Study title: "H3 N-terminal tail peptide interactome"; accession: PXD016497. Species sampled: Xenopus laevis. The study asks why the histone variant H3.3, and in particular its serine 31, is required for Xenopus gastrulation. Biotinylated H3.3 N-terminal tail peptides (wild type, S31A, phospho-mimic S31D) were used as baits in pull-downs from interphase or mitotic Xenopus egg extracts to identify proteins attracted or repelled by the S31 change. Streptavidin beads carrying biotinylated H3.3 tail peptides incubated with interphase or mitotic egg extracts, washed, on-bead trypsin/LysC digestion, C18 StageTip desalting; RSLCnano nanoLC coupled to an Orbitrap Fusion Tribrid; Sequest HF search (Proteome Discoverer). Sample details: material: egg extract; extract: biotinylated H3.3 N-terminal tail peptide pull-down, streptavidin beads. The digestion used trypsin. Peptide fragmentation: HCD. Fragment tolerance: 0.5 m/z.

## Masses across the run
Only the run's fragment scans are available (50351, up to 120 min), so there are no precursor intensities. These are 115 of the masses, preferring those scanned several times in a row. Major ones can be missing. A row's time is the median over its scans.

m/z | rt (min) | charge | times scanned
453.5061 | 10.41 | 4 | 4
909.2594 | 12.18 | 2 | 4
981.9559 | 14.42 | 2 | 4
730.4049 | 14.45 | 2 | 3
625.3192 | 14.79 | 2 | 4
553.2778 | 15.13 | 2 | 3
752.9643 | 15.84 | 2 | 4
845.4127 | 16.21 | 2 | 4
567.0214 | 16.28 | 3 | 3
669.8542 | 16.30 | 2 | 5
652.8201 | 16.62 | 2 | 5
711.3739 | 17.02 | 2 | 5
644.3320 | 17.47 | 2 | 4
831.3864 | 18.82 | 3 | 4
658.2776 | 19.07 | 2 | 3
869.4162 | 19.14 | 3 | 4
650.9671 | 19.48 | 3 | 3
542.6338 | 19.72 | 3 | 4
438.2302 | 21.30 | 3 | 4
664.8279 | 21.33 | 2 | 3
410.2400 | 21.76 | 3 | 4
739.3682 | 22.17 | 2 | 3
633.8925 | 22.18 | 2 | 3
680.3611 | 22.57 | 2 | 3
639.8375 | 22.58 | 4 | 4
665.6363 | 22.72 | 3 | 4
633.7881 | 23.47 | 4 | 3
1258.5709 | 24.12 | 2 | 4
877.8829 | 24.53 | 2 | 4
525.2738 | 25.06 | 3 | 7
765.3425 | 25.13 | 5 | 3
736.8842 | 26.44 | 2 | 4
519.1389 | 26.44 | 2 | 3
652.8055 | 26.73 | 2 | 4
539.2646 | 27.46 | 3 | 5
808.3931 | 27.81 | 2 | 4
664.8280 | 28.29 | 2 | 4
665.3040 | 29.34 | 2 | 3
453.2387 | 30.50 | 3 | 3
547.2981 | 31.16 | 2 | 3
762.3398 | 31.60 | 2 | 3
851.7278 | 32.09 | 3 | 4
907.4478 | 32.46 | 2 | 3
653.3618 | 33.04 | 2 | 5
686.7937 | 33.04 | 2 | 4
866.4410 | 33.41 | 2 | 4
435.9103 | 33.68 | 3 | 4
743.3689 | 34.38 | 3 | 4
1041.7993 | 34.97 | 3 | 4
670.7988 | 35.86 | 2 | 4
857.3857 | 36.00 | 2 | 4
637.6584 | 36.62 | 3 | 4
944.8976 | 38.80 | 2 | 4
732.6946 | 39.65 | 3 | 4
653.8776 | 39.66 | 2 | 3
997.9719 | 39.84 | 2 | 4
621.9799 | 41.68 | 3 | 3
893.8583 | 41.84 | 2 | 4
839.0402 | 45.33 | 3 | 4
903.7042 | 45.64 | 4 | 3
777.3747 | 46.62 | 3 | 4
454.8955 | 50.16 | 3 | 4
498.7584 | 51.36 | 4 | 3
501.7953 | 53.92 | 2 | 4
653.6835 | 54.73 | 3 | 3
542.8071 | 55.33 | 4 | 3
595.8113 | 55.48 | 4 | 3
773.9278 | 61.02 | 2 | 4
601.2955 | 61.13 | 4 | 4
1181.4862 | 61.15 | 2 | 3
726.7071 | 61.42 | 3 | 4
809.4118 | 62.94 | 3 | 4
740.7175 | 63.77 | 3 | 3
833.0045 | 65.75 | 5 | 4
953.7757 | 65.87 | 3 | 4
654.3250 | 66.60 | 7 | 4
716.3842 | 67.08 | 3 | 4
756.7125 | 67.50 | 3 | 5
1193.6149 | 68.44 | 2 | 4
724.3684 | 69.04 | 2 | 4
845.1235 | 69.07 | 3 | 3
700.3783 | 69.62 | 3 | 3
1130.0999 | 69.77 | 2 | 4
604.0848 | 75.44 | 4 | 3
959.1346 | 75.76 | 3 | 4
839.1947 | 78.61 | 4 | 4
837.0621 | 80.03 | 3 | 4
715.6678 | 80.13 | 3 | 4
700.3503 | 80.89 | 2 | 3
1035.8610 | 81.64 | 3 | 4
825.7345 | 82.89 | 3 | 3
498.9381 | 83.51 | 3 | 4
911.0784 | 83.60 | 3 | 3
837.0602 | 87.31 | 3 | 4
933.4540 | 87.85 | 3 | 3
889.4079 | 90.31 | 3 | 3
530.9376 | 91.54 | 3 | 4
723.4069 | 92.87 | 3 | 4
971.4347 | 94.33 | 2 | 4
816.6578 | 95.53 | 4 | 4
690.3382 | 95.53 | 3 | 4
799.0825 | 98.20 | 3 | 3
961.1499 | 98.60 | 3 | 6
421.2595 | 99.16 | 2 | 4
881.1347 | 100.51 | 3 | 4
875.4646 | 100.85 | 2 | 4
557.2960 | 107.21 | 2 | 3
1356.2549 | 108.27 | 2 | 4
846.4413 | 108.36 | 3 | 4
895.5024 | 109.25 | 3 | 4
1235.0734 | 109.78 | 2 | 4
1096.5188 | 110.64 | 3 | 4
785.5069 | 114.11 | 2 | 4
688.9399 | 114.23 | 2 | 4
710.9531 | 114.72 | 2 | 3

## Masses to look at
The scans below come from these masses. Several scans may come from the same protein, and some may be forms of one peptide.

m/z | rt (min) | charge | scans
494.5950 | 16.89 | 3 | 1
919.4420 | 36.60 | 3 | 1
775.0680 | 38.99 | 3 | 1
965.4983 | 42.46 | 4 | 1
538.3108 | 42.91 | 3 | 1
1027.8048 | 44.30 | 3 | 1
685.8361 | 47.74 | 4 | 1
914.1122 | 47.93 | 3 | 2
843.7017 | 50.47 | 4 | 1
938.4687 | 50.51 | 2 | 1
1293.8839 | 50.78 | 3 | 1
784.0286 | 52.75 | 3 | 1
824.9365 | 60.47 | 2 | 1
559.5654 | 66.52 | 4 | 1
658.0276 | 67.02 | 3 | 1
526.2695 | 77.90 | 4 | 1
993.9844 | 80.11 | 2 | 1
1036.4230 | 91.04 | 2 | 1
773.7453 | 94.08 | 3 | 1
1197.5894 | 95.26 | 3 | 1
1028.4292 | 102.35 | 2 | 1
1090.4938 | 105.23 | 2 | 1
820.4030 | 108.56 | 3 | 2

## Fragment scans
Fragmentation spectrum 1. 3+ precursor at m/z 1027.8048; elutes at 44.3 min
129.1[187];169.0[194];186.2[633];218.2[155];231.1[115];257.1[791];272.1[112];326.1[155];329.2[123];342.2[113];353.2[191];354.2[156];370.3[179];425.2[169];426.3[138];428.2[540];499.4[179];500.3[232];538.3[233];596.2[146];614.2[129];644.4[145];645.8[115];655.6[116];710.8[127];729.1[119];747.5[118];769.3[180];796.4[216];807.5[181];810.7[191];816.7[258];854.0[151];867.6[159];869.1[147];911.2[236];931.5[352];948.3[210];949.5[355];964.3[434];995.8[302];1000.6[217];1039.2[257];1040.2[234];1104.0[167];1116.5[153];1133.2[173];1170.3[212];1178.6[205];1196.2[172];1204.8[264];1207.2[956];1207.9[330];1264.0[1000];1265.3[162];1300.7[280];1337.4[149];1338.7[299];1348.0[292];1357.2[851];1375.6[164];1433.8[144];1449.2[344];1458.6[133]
Labelled peaks: 218.2 is y2 +AK | 428.2 is y4 +PL | 499.4 is y5 +A | 614.2 is y6 +D | 729.1 is y7 +D | 1116.5 is y10 +EEE | 816.7 is y14++ | 995.8 is y17++ +EKT | 1178.6 is y20++ +C[+47.9847]QS | 1207.2 is y21++ +G | 1264.0 is y22++ +L | 186.2 is b2 +GQ | 257.1 is b3 +A | 370.3 is b4 +I | 596.2 is y6-H2O | 807.5 is y14-H2O++ | 169.0 is b2-NH3 | 538.3 is b6-H2O | 129.1 is y1-H2O or b3++ | 1039.2 is y18++ or b19-H2O++
Possible identities:
1) GQAISVLGC[+47.9847]QSEKTKEEEEEEDDAPLAK | leaning, 80%
From: Symplekin (sympk, Q7ZYV9), if the peptide is right

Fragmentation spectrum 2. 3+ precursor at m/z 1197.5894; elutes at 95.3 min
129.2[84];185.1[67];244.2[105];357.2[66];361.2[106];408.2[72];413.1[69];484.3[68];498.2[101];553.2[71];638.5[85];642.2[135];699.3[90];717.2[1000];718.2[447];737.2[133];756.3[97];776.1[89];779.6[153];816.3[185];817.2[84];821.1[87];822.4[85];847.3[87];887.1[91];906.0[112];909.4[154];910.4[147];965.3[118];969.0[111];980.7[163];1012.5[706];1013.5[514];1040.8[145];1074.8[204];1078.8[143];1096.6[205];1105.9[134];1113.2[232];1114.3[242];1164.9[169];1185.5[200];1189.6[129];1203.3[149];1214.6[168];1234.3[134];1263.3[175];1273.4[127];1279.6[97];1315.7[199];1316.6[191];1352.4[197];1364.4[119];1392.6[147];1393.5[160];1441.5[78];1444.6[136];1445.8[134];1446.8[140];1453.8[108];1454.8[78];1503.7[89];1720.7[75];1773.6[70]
Labelled peaks: 717.2 is y7 | 816.3 is y8 +V | 1012.5 is y10 +PV | 1214.6 is y12 +TT | 1315.7 is y13 +T | 1444.6 is y14 +E | 779.6 is y15++ +I | 361.2 is b3 +TQM | 965.3 is b8 | 1279.6 is b11 +KAD | 1392.6 is b12 +L | 699.3 is y7-H2O | 1096.6 is y11-NH3 | 737.2 is b6-H2O | 498.2 is b9-H3PO4++ | 847.3 is b16-H3PO4++ | 887.1 is b16-H2O++ | 1164.9 is prec-H3PO4+++ | 718.2 is y7 isotope | 817.2 is y8 isotope | 1013.5 is y10 isotope | 1316.6 is y13 isotope | 1393.5 is b12 isotope
Possible identities:
1) TQMLNS[+79.9663]PIKADLPSLTENIETTTPVVPADEASK | leaning, 80%
From: Transforming acidic coiled-coil-containing protein 3 (tacc3, Q9PTG8), if the peptide is right

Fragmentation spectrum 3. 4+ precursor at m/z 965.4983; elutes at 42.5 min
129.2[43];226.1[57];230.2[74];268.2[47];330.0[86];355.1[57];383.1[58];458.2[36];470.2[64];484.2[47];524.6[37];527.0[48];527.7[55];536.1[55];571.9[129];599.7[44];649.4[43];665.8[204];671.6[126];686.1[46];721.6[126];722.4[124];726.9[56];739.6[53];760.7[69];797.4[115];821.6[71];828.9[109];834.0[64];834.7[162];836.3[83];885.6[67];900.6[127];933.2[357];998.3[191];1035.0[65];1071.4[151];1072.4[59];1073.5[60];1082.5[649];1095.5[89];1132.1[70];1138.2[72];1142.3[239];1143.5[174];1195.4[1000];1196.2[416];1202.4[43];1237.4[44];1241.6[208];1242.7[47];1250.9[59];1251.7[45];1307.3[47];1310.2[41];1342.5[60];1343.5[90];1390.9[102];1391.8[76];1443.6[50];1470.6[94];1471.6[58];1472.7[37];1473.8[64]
Labelled peaks: 1390.9 is y12 | 828.9 is y14++ +HK | 998.3 is y17++ +PEI | 665.8 is y17+++ | 1082.5 is y19++ +PA | 721.6 is y19+++ | 1195.4 is y21++ +PE | 797.4 is y21+++ | 330.0 is b3 +[+42.0106]-SEA | 1071.4 is b9 | 536.1 is b9++ | 1142.3 is b10 +A | 571.9 is b10++ | 1241.6 is b11 +V | 1342.5 is b12 +T | 671.6 is b12++ | 1470.6 is b13 +Q | 933.2 is b17++ | 900.6 is y24-H2O+++ | 1072.4 is b9 isotope | 1143.5 is b10 isotope | 1242.7 is b11 isotope | 1391.8 is y12 isotope | 1471.6 is b13 isotope
Possible identities:
1) [+42.0106]-SEAEPRETEAVTQPEPAPEIHKPDIVPPRNQINK | fairly confident, 90%
From: Y-box-binding protein 2-B (ybx2-b, P45441)

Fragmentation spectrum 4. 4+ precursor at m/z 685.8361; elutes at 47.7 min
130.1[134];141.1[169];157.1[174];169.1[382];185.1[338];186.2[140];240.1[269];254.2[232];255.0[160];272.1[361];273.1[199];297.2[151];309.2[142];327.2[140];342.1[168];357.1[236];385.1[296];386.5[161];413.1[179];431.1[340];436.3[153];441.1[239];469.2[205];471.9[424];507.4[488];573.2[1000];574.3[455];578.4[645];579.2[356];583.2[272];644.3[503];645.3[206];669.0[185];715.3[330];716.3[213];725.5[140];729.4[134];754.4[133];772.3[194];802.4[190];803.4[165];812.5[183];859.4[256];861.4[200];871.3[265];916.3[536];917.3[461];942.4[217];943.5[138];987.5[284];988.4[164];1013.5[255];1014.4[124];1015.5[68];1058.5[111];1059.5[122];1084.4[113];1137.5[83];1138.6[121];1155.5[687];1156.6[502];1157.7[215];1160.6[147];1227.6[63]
Labelled peaks: 573.2 is y5 | 715.3 is y7 +AA | 802.4 is y8 +S | 859.4 is y9 +G | 916.3 is y10 +G | 987.5 is y11 +A | 1058.5 is y12 +A | 185.1 is b2 +LA | 272.1 is b3 +S | 772.3 is b9 | 871.3 is b10 +V | 942.4 is b11 +A | 471.9 is b11++ | 1013.5 is b12 +A | 507.4 is b12++ | 254.2 is b3-H2O | 385.1 is b4-H2O | 157.1 is a2 | 578.4 is y13++ or b14++ | 644.3 is y6 or b7 | 1084.4 is b13 or b28++ | 1137.5 is b14-H2O or y13-H2O | 1155.5 is y13 or b14 | 574.3 is y5 isotope | 943.5 is b11 isotope | 988.4 is y11 isotope | 1014.4 is b12 isotope
Possible identities:
1) LASMPSGGAVAAAASGGSAAPAAGGSAAPAEEK | confident, 99%
From: Large ribosomal subunit protein P2 (rplp2.L, Q0IHG1)

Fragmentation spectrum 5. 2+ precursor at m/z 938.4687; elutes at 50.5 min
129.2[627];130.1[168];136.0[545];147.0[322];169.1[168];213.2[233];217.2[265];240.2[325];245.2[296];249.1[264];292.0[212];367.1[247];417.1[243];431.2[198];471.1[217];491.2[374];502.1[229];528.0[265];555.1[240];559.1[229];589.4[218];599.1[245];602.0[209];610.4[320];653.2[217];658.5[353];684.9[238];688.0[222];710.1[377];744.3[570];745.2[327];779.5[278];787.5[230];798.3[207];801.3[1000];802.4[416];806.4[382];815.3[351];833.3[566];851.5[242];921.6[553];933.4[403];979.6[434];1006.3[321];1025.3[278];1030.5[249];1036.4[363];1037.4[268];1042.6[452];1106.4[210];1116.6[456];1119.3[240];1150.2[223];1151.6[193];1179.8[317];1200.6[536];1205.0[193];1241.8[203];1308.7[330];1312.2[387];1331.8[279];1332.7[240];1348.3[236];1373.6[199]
Labelled peaks: 147.0 is y1 +K | 491.2 is y4 +EQS | 744.3 is y7 +PGV | 801.3 is y8 +G | 1042.6 is y11 +AGI | 1200.6 is y13 +SA | 245.2 is b2 +LM | 417.1 is b4 +AT | 217.2 is a2 or y2-NH3 | 745.2 is y7 isotope | 802.4 is y8 isotope
Possible identities:
1) LMATQMSAAGIGPGVEQSK | confident, 99%
From: Symplekin (sympk, Q7ZYV9)

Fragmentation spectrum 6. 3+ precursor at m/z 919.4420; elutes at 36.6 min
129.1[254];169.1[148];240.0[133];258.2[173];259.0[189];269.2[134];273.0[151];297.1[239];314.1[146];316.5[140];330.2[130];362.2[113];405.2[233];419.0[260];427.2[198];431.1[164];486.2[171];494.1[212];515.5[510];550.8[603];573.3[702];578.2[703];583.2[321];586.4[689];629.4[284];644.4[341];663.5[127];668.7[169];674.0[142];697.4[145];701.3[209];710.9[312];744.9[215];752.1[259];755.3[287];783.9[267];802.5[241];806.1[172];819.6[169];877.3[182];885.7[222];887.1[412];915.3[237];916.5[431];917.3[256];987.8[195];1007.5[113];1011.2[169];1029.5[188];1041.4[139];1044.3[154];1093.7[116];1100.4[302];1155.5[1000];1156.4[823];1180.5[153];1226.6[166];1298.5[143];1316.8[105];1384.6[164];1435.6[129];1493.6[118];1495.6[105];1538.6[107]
Relative to scan 4, the neutral mass is about 15.99 Da heavier. Shared peaks include that scan's y5, y8 and y10. Shifted by that mass, divided by the ion's charge: scan 4's b12 to 1029.5, b12++ to 515.5.
Labelled peaks: 405.2 is y3 +EEK | 573.3 is y5 +PA | 644.4 is y6 +A | 802.5 is y8 +SA | 916.5 is y10 +GG | 1155.5 is y13 +PAA | 578.2 is y13++ | 1226.6 is y14 +A | 1384.6 is y16 +SA | 419.0 is b4 | 1029.5 is b12 | 515.5 is b12++ | 1100.4 is b13 +A | 550.8 is b13++ | 586.4 is b14++ +A | 885.7 is b22++ | 129.1 is y1-H2O | 258.2 is y2-H2O | 697.4 is y7-H2O | 1041.4 is y12-NH3 | 1156.4 is y13 isotope
Possible identities:
1) LASM[+15.9949]PSGGAVAAAASGGSAAPAAGGSAAPAEEK | fairly confident, 90%
From: Large ribosomal subunit protein P2 (rplp2.L, Q0IHG1)

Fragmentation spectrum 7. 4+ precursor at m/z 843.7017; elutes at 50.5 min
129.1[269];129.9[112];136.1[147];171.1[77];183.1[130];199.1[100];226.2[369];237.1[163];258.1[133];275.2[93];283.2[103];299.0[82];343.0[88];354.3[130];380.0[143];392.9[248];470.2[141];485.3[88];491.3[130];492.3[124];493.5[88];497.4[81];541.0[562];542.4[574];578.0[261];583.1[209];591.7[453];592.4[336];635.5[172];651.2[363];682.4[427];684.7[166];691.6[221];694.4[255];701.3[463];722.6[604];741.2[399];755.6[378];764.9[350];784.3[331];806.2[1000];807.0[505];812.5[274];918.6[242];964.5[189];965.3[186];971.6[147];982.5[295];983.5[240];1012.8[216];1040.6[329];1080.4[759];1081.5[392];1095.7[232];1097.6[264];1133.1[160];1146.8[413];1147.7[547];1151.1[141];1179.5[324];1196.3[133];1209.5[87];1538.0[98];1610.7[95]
Labelled peaks: 275.2 is y2 +QK | 491.3 is y4 +SE | 701.3 is y6 +PI | 1080.4 is y9 +PTT[+79.9663] | 541.0 is y9++ | 1179.5 is y10 +V | 1095.7 is y19++ | 171.1 is b2 +IG | 199.1 is b4++ +PK | 542.4 is b10++ | 591.7 is b11++ +V | 635.5 is b12++ +S | 741.2 is b14++ +IV | 1610.7 is b15 +E | 806.2 is b15++ | 918.6 is b17++ +PK | 651.2 is b18+++ +D | 1040.6 is b19++ +E | 1097.6 is b20++ +I | 1146.8 is b21++ +V | 764.9 is b21+++ | 129.1 is y1-H2O | 258.1 is y2-NH3 | 784.3 is y7-H3PO4 | 392.9 is y7-H3PO4++ | 982.5 is y9-H3PO4 | 1081.5 is y9 isotope
Possible identities:
1) IGPKKPLPDHVSIVEPKDEIVPTT[+79.9663]PISEQK | fairly confident, 95%
From: Small ribosomal subunit protein uS3A (rps3-a, P02350) (or a close relative)

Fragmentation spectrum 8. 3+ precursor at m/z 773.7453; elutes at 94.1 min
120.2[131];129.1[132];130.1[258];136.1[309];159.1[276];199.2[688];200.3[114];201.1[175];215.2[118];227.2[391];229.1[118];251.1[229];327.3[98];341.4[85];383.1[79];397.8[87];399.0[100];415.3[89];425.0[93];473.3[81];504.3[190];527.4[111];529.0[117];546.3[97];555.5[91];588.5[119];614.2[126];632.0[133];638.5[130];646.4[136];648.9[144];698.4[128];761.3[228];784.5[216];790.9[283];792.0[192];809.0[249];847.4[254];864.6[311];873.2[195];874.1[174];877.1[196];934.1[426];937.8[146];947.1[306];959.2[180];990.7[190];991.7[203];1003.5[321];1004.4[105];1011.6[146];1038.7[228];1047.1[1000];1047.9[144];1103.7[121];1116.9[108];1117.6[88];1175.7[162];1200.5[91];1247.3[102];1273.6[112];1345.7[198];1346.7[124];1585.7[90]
Labelled peaks: 646.4 is y5 | 761.3 is y6 +D | 1003.5 is y8 +LE | 1345.7 is y11 +TQI | 809.0 is y14++ +GTI | 947.1 is y16++ +FE | 632.0 is y16+++ | 1011.6 is y17++ +E | 1047.1 is y18++ +A | 698.4 is y18+++ | 1103.7 is y19++ +I | 227.2 is b2 +II | 129.1 is y1-H2O | 130.1 is y1-NH3 | 864.6 is y15-H2O++ | 199.2 is a2 | 546.3 is a5 | 120.2 is immonium F | 1004.4 is y8 isotope | 1346.7 is y11 isotope
Possible identities:
1) IIAEFEGTITQILEDSQRQK | confident, 99%
From: Transforming acidic coiled-coil-containing protein 3 (tacc3, Q9PTG8)

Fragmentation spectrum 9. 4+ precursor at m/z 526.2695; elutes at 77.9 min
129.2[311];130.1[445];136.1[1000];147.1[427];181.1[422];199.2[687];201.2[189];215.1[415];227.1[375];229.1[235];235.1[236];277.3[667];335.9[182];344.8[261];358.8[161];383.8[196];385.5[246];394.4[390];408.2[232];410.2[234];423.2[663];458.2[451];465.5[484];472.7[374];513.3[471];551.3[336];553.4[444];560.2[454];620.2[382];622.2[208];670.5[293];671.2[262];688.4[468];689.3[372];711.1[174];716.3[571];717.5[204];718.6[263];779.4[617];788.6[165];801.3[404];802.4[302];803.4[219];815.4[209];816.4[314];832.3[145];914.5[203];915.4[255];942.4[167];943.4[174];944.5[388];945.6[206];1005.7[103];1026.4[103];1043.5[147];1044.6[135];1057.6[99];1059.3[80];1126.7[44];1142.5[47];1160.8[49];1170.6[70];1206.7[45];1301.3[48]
Labelled peaks: 147.1 is y1 +K | 423.2 is y3 +FE | 560.2 is y4 +H | 688.4 is y5 +Q | 344.8 is y5++ | 801.3 is y6 +L | 914.5 is y7 +L | 1043.5 is y8 +E | 1142.5 is y9 +V | 711.1 is y11++ +DY | 620.2 is y15+++ | 1059.3 is b9 | 1301.3 is b11 +EL | 129.2 is y1-H2O | 671.2 is y5-NH3 | 1026.4 is y8-NH3 | 227.1 is b2-H2O | 551.3 is b5-H2O | 779.4 is b7-H2O | 942.4 is b8-H2O | 943.4 is b8-NH3 | 1170.6 is b10-H2O | 136.1 is immonium Y
Possible identities:
1) EDPARIDYVELLQHFEK | confident, 99%
From: Protein VAC14 homolog (vac14, Q68F38)

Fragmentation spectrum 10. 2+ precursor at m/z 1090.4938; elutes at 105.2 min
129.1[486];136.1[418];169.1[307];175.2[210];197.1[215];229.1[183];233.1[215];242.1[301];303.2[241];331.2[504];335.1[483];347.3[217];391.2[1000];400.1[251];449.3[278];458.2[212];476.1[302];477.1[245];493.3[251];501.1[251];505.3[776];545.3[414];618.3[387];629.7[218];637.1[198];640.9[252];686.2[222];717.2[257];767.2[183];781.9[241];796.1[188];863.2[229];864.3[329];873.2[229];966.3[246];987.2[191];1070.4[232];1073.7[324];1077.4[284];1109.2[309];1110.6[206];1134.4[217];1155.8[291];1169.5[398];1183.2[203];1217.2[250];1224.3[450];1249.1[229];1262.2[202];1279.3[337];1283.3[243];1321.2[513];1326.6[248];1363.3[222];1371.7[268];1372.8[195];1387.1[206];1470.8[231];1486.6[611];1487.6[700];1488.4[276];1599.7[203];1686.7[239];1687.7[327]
Labelled peaks: 391.2 is y3 +PFK | 505.3 is y4 +N | 618.3 is y5 +I | 1224.3 is y10 | 1371.7 is y11 +F | 686.2 is y11++ | 1486.6 is y12 +D | 1599.7 is y13 +I | 1686.7 is y14 +S | 331.2 is b4 | 129.1 is y1-H2O | 242.1 is b3-H2O | 476.1 is b5-H2O | 175.2 is a2 | 303.2 is a4 | 136.1 is immonium Y | 1372.8 is y11 isotope | 1487.6 is y12 isotope
Possible identities:
1) TTGAYSIDFDNFDDINPFK | confident, 99%
From: Transforming acidic coiled-coil-containing protein 3 (tacc3, Q9PTG8)

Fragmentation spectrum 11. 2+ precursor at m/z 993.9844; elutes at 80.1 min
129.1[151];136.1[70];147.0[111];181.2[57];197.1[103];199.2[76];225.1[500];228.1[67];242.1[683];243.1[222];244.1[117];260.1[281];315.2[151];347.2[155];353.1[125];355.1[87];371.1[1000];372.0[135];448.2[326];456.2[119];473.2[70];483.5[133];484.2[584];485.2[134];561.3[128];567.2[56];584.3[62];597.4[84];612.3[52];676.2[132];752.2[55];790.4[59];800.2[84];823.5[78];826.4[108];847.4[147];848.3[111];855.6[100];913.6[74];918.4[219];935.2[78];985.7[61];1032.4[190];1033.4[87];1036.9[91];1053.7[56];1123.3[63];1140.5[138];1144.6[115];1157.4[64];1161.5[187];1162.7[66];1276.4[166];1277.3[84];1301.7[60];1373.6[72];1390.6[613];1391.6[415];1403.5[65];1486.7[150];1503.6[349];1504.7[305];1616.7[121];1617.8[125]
Labelled peaks: 147.0 is y1 +K | 347.2 is y3 +AE | 448.2 is y4 +T | 561.3 is y5 +I | 676.2 is y6 +D | 790.4 is y7 +N | 847.4 is y8 +G | 918.4 is y9 +A | 1032.4 is y10 +N | 1161.5 is y11 +E | 1276.4 is y12 +D | 1390.6 is y13 +N | 1503.6 is y14 +I | 752.2 is y14++ | 1616.7 is y15 +I | 243.1 is b2 +[+42.0106]-SL | 371.1 is b3 +Q | 484.2 is b4 +I | 597.4 is b5 +I | 826.4 is b7 +ND | 1140.5 is b10 +ENA | 129.1 is y1-H2O | 1373.6 is y13-NH3 | 225.1 is b2-H2O | 353.1 is b3-H2O | 456.2 is a4 | 372.0 is b3 isotope | 485.2 is b4 isotope | 1033.4 is y10 isotope | 1277.3 is y12 isotope | 1391.6 is y13 isotope | 1504.7 is y14 isotope | 1617.8 is y15 isotope
Possible identities:
1) [+42.0106]-SLQIINDENAGNDITAEK | leaning, 70%
2) [+42.0106]-SLQLINDENAGNDITAEK | doubtful, 25%
Leucine and isoleucine cannot be told apart here.
From: Transforming acidic coiled-coil-containing protein 3 (tacc3, Q9PTG8)

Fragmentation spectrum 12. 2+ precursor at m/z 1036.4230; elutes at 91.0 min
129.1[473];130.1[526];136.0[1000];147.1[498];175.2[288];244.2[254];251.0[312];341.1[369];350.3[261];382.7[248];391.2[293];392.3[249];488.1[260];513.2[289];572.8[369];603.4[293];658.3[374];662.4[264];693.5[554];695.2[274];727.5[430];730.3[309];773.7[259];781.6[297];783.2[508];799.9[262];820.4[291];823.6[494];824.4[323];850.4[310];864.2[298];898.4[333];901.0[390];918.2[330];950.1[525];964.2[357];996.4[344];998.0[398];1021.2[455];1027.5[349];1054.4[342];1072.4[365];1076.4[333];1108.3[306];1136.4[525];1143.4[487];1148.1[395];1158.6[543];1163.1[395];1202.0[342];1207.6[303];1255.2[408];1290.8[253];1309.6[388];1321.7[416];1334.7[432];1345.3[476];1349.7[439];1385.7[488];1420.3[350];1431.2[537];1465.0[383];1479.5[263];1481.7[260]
Labelled peaks: 391.2 is y3 +PFK | 783.2 is y6 +MM[+15.9949]N | 898.4 is y7 +D | 1385.7 is y11 | 693.5 is y11++ | 175.2 is b2 +SS | 129.1 is y1-H2O | 488.1 is y4-NH3 | 147.1 is y1 or a2 | 1027.5 is prec-H2O++ | 136.0 is immonium Y
Possible identities:
1) SSYSFDPDQFDMM[+15.9949]NPFK | tentative, 60%
2) SSYSFDPDQFDM[+15.9949]MNPFK | doubtful, 35%
The peaks do not settle the modification site.
From: Transforming acidic coiled-coil-containing protein 3 (tacc3, Q9PTG8)

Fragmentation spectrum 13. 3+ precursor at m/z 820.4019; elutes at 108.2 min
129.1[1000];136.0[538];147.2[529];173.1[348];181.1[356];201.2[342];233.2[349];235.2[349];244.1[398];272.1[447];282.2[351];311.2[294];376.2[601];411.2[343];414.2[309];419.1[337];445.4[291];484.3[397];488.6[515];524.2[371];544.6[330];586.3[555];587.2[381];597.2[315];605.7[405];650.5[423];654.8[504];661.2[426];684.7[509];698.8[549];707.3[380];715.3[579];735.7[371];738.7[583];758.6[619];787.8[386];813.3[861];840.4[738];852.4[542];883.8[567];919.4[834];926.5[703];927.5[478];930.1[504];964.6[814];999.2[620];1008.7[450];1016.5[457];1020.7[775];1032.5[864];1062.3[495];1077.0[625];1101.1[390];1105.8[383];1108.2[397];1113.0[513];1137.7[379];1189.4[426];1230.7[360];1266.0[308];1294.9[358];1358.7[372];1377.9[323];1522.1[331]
Labelled peaks: none made
Possible identities: no confident match

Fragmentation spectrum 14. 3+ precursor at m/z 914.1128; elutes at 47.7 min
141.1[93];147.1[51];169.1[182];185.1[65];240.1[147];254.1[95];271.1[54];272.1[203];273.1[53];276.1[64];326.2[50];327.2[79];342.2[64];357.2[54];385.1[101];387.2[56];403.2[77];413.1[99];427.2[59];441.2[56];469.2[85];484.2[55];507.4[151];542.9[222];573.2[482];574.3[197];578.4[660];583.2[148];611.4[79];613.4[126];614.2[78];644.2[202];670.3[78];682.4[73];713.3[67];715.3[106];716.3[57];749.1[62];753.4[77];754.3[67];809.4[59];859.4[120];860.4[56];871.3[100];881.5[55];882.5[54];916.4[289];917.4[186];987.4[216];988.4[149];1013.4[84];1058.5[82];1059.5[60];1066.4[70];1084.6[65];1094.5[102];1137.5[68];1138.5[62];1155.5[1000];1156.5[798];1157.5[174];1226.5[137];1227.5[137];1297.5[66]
The same neutral mass as scan 4, in a different charge state and at about the same time. The peaks in common include that scan's b12, b12++, y5, y7, y9, y10, y11 and y12.
Labelled peaks: 147.1 is y1 +K | 276.1 is y2 +E | 573.2 is y5 +PAE | 715.3 is y7 +AA | 859.4 is y9 +GS | 916.4 is y10 +G | 987.4 is y11 +A | 1058.5 is y12 +A | 1226.5 is y14 +AP | 185.1 is b2 +LA | 272.1 is b3 +S | 403.2 is b4 +M | 871.3 is b10 | 1013.4 is b12 +AA | 507.4 is b12++ | 542.9 is b13++ +A | 387.2 is y3-H2O | 254.1 is b3-H2O | 385.1 is b4-H2O | 578.4 is y13++ or b14++ | 644.2 is b7 or y6 | 1155.5 is y13 or b14 | 574.3 is y5 isotope | 716.3 is y7 isotope | 860.4 is y9 isotope | 917.4 is y10 isotope | 988.4 is y11 isotope | 1059.5 is y12 isotope
Possible identities:
1) LASMPSGGAVAAAASGGSAAPAAGGSAAPAEEK | confident, 99%
From: Large ribosomal subunit protein P2 (rplp2.L, Q0IHG1)

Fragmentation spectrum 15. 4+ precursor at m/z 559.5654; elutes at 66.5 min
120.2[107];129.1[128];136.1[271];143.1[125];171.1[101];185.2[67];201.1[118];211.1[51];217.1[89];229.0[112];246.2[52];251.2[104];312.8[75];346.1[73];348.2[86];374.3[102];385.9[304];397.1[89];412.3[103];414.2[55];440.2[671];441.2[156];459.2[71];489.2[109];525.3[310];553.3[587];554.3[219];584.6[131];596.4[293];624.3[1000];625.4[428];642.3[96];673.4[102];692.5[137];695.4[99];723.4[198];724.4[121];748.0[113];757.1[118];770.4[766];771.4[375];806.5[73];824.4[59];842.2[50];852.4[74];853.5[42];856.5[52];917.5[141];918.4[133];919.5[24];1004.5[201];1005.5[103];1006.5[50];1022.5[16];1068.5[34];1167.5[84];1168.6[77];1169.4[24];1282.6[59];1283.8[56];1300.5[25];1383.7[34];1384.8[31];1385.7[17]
Labelled peaks: 246.2 is y2 +VK | 374.3 is y3 +K | 489.2 is y4 +D | 673.4 is y6 +LA | 770.4 is y7 +P | 385.9 is y7++ | 917.5 is y8 +F | 459.2 is y8++ | 1004.5 is y9 +S | 1167.5 is y10 +Y | 584.6 is y10++ | 1282.6 is y11 +D | 1383.7 is y12 +T | 692.5 is y12++ | 757.1 is y13++ +E | 806.5 is y14++ +V | 842.2 is y15++ +A | 185.2 is b3++ +RVL | 440.2 is b4 +A | 553.3 is b5 +I | 624.3 is b6 +A | 312.8 is b6++ | 723.4 is b7 +V | 852.4 is b8 +E | 1068.5 is b10 +TD | 229.0 is y2-NH3 | 748.0 is y13-H2O++ | 1300.5 is b12-H2O | 412.3 is a4 | 525.3 is a5 | 596.4 is a6 | 695.4 is a7 | 824.4 is a8 | 136.1 is immonium Y | 441.2 is b4 isotope | 554.3 is b5 isotope | 625.4 is b6 isotope | 724.4 is b7 isotope | 771.4 is y7 isotope | 853.5 is b8 isotope | 1005.5 is y9 isotope | 1168.6 is y10 isotope | 1384.8 is y12 isotope
Possible identities:
1) RVLAIAVETDYSFPLADKVK | confident, 99%
From: 60S acidic ribosomal protein P0 (rplp0.L, A0A974E0X9)

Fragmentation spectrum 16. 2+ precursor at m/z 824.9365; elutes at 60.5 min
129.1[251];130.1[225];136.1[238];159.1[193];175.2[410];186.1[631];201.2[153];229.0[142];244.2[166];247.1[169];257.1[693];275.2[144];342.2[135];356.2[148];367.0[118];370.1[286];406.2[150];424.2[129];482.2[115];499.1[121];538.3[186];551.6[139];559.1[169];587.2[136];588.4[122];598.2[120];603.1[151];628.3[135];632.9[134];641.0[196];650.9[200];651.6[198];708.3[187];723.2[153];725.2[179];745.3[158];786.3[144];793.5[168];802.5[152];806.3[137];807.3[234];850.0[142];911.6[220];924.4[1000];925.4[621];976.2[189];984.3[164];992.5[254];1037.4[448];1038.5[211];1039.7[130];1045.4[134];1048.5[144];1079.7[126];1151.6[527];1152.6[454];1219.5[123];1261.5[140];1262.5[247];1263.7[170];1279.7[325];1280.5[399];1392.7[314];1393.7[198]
Labelled peaks: 175.2 is y1 +R | 538.3 is y4 +YTV | 924.4 is y8 | 1037.4 is y9 +I | 1151.6 is y10 +N | 1279.7 is y11 +Q | 1392.7 is y12 +L | 186.1 is b2 +NA | 257.1 is b3 +A | 370.1 is b4 +L | 725.2 is b7 +QNI | 708.3 is b7-NH3 | 229.0 is a3 | 342.2 is a4 | 136.1 is immonium Y | 925.4 is y8 isotope | 1038.5 is y9 isotope | 1152.6 is y10 isotope | 1393.7 is y12 isotope
Possible identities:
1) NAALQNIGTDIYTVR | confident, 99%
From: RNA-binding protein NOB1 (nob1.S, Q6VEU0)

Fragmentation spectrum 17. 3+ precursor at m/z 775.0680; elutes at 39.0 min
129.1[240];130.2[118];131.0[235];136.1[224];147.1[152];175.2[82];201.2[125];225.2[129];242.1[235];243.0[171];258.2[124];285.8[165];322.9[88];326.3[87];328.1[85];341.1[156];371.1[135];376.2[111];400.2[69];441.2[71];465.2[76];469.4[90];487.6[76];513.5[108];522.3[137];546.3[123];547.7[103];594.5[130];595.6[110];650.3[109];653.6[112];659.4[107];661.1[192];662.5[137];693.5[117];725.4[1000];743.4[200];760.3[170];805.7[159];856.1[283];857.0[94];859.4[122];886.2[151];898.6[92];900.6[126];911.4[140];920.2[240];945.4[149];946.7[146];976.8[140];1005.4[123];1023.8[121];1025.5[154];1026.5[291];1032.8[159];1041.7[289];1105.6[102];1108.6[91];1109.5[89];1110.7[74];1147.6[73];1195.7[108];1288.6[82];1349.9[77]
Labelled peaks: 147.1 is y1 +K | 376.2 is y3 +TQ | 546.3 is y5 +GL | 661.1 is y6 +D | 760.3 is y7 +V | 859.4 is y8 +V | 1195.7 is y11 +HQA | 662.5 is y12++ +Q | 805.7 is y15++ +NTA | 856.1 is y16++ +T | 1041.7 is y19++ +ELE | 1105.6 is y20++ +Q | 242.1 is b2 +LQ | 371.1 is b3 +E | 465.2 is b8++ | 1025.5 is b19++ | 911.4 is b8-H2O or y17-H2O++
Possible identities:
1) LQELETNTAQHQAVVDGLTQK | confident, 99%
From: Protein phosphatase 1 regulatory subunit 21 (ppp1r21, Q6IR70)

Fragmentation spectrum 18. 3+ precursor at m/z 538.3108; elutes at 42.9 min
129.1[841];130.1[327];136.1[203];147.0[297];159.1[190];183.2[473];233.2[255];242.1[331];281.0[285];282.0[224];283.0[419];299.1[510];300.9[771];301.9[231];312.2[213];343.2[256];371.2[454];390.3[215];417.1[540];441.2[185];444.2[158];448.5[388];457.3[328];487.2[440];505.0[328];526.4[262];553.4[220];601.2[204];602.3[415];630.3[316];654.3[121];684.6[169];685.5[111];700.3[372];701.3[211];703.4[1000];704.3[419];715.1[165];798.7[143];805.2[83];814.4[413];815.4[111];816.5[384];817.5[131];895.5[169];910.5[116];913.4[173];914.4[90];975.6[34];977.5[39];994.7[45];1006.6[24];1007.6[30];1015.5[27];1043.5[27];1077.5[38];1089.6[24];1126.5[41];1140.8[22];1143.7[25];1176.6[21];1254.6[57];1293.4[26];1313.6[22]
Labelled peaks: 147.0 is y1 +K | 487.2 is y4 +VQI | 602.3 is y5 +D | 703.4 is y6 +T | 816.5 is y7 +L | 913.4 is y8 +P | 457.3 is y8++ | 1143.7 is y10 +TE | 242.1 is b2 +LK | 371.2 is b3 +E | 700.3 is b6 +VTE | 910.5 is b8 +PL | 1126.5 is b10 +TD | 129.1 is y1-H2O | 895.5 is y8-H2O | 390.3 is b7-H2O++ | 343.2 is a3 | 701.3 is b6 isotope | 704.3 is y6 isotope | 817.5 is y7 isotope | 914.4 is y8 isotope
Possible identities:
1) LKEVTEPLTDVQIK | confident, 99%
From: Symplekin (sympk, Q7ZYV9)

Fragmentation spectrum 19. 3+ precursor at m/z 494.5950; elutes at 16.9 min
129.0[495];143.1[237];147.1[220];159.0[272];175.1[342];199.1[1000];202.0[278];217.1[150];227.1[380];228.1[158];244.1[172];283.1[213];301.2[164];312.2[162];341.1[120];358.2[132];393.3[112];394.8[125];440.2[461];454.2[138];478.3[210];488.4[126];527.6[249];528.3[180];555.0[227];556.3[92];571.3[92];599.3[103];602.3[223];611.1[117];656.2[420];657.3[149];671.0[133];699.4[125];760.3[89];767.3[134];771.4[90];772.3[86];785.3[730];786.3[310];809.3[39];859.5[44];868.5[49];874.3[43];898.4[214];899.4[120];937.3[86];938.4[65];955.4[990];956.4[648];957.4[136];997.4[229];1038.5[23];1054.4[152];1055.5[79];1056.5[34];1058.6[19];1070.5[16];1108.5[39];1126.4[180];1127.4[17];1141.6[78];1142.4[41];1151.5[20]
Labelled peaks: 175.1 is y1 +R | 312.2 is y2 +H | 440.2 is y3 +Q | 656.2 is y5 +TD | 785.3 is y6 +E | 393.3 is y6++ | 898.4 is y7 +I | 955.4 is y8 +G | 478.3 is y8++ | 1054.4 is y9 +V | 527.6 is y9++ | 1141.6 is y10 +S | 571.3 is y10++ | 227.1 is b2 +IL | 341.1 is b3 +N | 767.3 is y6-H2O | 809.3 is b8-NH3 | 199.1 is a2 | 657.3 is y5 isotope | 786.3 is y6 isotope | 899.4 is y7 isotope | 956.4 is y8 isotope | 1055.5 is y9 isotope | 1142.4 is y10 isotope
Possible identities:
1) ILNSVGIETDQHR | confident, 99%
From: Large ribosomal subunit protein P2 (rplp2.L, Q0IHG1)

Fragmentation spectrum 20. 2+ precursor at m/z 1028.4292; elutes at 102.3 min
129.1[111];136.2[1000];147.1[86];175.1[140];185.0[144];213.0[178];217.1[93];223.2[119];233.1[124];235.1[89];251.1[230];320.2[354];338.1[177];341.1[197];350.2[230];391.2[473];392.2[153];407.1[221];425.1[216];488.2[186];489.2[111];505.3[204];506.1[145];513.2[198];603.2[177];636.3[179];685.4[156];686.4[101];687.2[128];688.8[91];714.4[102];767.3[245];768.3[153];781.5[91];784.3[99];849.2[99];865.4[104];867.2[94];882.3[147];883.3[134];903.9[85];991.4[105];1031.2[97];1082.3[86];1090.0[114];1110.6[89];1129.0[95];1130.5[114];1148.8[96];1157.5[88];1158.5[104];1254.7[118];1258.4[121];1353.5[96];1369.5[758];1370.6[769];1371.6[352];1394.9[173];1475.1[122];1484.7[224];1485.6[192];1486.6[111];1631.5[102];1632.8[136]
Labelled peaks: 391.2 is y3 +PFK | 505.3 is y4 +N | 636.3 is y5 +M | 767.3 is y6 +M | 882.3 is y7 +D | 1157.5 is y9 +QF | 1369.5 is y11 +PD | 685.4 is y11++ | 1484.7 is y12 +D | 1631.5 is y13 +F | 175.1 is b2 +SS | 338.1 is b3 +Y | 425.1 is b4 +S | 687.2 is b6 +FD | 784.3 is b7 +P | 129.1 is y1-H2O | 488.2 is y4-NH3 | 865.4 is y7-NH3 | 320.2 is b3-H2O | 407.1 is b4-H2O | 147.1 is y1 or a2 | 136.2 is immonium Y | 392.2 is y3 isotope | 768.3 is y6 isotope | 1370.6 is y11 isotope | 1485.6 is y12 isotope
Possible identities:
1) SSYSFDPDQFDMMNPFK | confident, 99%
From: Transforming acidic coiled-coil-containing protein 3 (tacc3, Q9PTG8)

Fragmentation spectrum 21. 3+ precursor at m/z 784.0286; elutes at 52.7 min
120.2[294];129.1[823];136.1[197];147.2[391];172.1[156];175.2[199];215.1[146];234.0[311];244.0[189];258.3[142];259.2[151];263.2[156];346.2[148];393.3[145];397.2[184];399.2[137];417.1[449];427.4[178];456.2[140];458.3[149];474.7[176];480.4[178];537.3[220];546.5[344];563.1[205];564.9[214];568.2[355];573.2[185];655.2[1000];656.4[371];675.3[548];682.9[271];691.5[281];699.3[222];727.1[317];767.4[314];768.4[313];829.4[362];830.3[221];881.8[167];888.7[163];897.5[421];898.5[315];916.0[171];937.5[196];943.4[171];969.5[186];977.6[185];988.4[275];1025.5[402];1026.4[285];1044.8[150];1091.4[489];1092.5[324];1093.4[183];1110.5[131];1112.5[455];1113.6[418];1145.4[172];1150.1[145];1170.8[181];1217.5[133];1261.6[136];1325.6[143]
Labelled peaks: 147.2 is y1 +K | 234.0 is y2 +S | 397.2 is y3 +Y | 568.2 is y5 +GN | 655.2 is y6 +S | 897.5 is y8 +EI | 1025.5 is y10 +GA | 1112.5 is y11 +S | 675.3 is b5 | 829.4 is b7 +PG | 1091.4 is b9 +FD | 546.5 is b9++ | 1325.6 is b11 +FS | 727.1 is b13++ +GA | 977.6 is b18++ | 129.1 is y1-H2O | 259.2 is b2-NH3 | 682.9 is b12-H2O++ | 120.2 is immonium F | 136.1 is immonium Y | 656.4 is y6 isotope | 830.3 is b7 isotope | 1026.4 is y10 isotope | 1092.5 is b9 isotope
Possible identities:
1) FQRENPGFDFSGAEISGNYSK | confident, 99%
From: NudC domain-containing protein 2 (nudcd2.L, Q5M992)

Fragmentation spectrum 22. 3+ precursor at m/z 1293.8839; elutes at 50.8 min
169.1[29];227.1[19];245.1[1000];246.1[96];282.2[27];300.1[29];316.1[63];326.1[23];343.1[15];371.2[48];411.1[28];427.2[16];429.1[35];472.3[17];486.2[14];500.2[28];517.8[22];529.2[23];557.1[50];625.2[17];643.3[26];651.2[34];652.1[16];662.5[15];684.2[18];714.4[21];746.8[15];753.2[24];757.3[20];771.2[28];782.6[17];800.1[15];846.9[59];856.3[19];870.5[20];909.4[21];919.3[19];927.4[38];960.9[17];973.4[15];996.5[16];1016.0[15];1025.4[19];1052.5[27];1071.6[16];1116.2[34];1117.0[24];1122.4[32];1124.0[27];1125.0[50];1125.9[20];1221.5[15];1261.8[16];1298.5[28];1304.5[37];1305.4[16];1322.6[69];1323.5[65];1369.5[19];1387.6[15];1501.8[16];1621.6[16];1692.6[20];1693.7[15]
Labelled peaks: 245.1 is y2 +PE | 316.1 is y3 +A | 651.2 is b6 | 326.1 is b6++ | 1322.6 is b13 | 1692.6 is b17 | 846.9 is b17++ | 1125.0 is b23++ | 500.2 is y5-H2O | 1304.5 is b13-H2O | 652.1 is b6 isotope | 1305.4 is b13-H2O isotope | 1323.5 is b13 isotope | 1693.7 is b17 isotope
Possible identities:
1) AEPSEHPASEEGTPSDAPTDDGAPVETSEAGVEDTTAPE | tentative, 60%
From: Y-box-binding protein 2-B (ybx2-b, P45441), if the peptide is right

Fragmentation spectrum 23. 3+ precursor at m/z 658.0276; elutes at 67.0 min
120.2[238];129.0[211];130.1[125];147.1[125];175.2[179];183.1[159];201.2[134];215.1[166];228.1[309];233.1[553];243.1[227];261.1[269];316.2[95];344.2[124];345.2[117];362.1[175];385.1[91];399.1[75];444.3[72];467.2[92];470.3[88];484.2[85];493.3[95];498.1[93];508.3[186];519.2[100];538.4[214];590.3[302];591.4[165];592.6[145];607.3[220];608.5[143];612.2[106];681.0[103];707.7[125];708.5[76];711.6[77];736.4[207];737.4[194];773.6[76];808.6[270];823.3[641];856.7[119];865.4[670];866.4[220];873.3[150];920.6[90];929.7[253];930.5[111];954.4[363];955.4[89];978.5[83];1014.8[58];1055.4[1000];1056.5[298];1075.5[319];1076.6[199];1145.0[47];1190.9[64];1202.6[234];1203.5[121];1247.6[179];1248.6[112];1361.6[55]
Labelled peaks: 147.1 is y1 +K | 493.3 is y4 +AFK | 590.3 is y5 +P | 737.4 is y6 +F | 865.4 is y8 +GA | 978.5 is y9 +L | 1075.5 is y10 +P | 538.4 is y10++ | 1247.6 is y12 +GD | 681.0 is y13++ +L | 873.3 is y17++ | 228.1 is b2 +VQ | 484.2 is b5 +AAN | 612.2 is b6 +Q | 129.0 is y1-H2O | 467.2 is b5-NH3 | 120.2 is immonium F | 866.4 is y8 isotope | 1076.6 is y10 isotope | 1248.6 is y12 isotope
Possible identities:
1) VQAANQLGDPLGAFPAFKK | confident, 99%
From: a variant or close relative of N-alpha-acetyltransferase 40 (naa40, Q6NUH2)

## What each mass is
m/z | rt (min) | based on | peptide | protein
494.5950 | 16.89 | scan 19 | ILNSVGIETDQHR | rplp2.L
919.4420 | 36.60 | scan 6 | LASM[+15.9949]PSGGAVAAAASGGSAAPAAGGSAAPAEEK | rplp2.L
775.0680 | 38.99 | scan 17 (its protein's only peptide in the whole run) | LQELETNTAQHQAVVDGLTQK | ppp1r21 (rests on one peptide)
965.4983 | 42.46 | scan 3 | [+42.0106]-SEAEPRETEAVTQPEPAPEIHKPDIVPPRNQINK | ybx2-b
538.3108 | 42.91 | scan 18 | LKEVTEPLTDVQIK | sympk
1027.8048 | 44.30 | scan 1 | GQAISVLGC[+47.9847]QSEKTKEEEEEEDDAPLAK (uncertain) | sympk, if the peptide is right
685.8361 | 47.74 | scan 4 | LASMPSGGAVAAAASGGSAAPAAGGSAAPAEEK | rplp2.L
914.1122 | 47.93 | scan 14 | LASMPSGGAVAAAASGGSAAPAAGGSAAPAEEK | rplp2.L
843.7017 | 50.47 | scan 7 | IGPKKPLPDHVSIVEPKDEIVPTT[+79.9663]PISEQK | rps3-a (or a close relative)
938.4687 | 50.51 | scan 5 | LMATQMSAAGIGPGVEQSK | sympk
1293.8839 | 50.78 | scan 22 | AEPSEHPASEEGTPSDAPTDDGAPVETSEAGVEDTTAPE (uncertain) | ybx2-b, if the peptide is right
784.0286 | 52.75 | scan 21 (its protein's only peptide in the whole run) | FQRENPGFDFSGAEISGNYSK | nudcd2.L (rests on one peptide)
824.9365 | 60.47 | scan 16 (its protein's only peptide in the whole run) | NAALQNIGTDIYTVR | nob1.S (rests on one peptide)
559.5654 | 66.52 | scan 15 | RVLAIAVETDYSFPLADKVK | rplp0.L
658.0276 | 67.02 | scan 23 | VQAANQLGDPLGAFPAFKK | a variant or close relative of naa40
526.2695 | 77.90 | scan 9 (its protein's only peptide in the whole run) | EDPARIDYVELLQHFEK | vac14 (rests on one peptide)
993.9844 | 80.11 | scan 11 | [+42.0106]-SLQIINDENAGNDITAEK (I or L uncertain) | tacc3
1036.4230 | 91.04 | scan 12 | SSYSFDPDQFDMM[+15.9949]NPFK (site uncertain) | tacc3
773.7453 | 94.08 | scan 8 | IIAEFEGTITQILEDSQRQK | tacc3
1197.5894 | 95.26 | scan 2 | TQMLNS[+79.9663]PIKADLPSLTENIETTTPVVPADEASK (uncertain) | tacc3, if the peptide is right
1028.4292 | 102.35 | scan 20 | SSYSFDPDQFDMMNPFK | tacc3
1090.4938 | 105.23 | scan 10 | TTGAYSIDFDNFDDINPFK | tacc3
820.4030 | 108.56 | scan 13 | unknown | -

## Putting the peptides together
- Scans 4, 6, 14 and 19: 2 peptides of Large ribosomal subunit protein P2 (rplp2.L, Q0IHG1). These scans cover residues 26-38 and 62-94 of its 115 residues.
- Scans 5 and 18: 2 peptides of Symplekin (sympk, Q7ZYV9). These scans cover residues 440-458 and 540-553 of its 1202 residues. Scan 1 may belong here too.
- Scans 8, 10, 11, 12 and 20: 4 peptides of Transforming acidic coiled-coil-containing protein 3 (tacc3, Q9PTG8). These scans cover residues 2-19, 126-144, 318-334 and 768-787 of its 931 residues. Scan 2 may belong here too.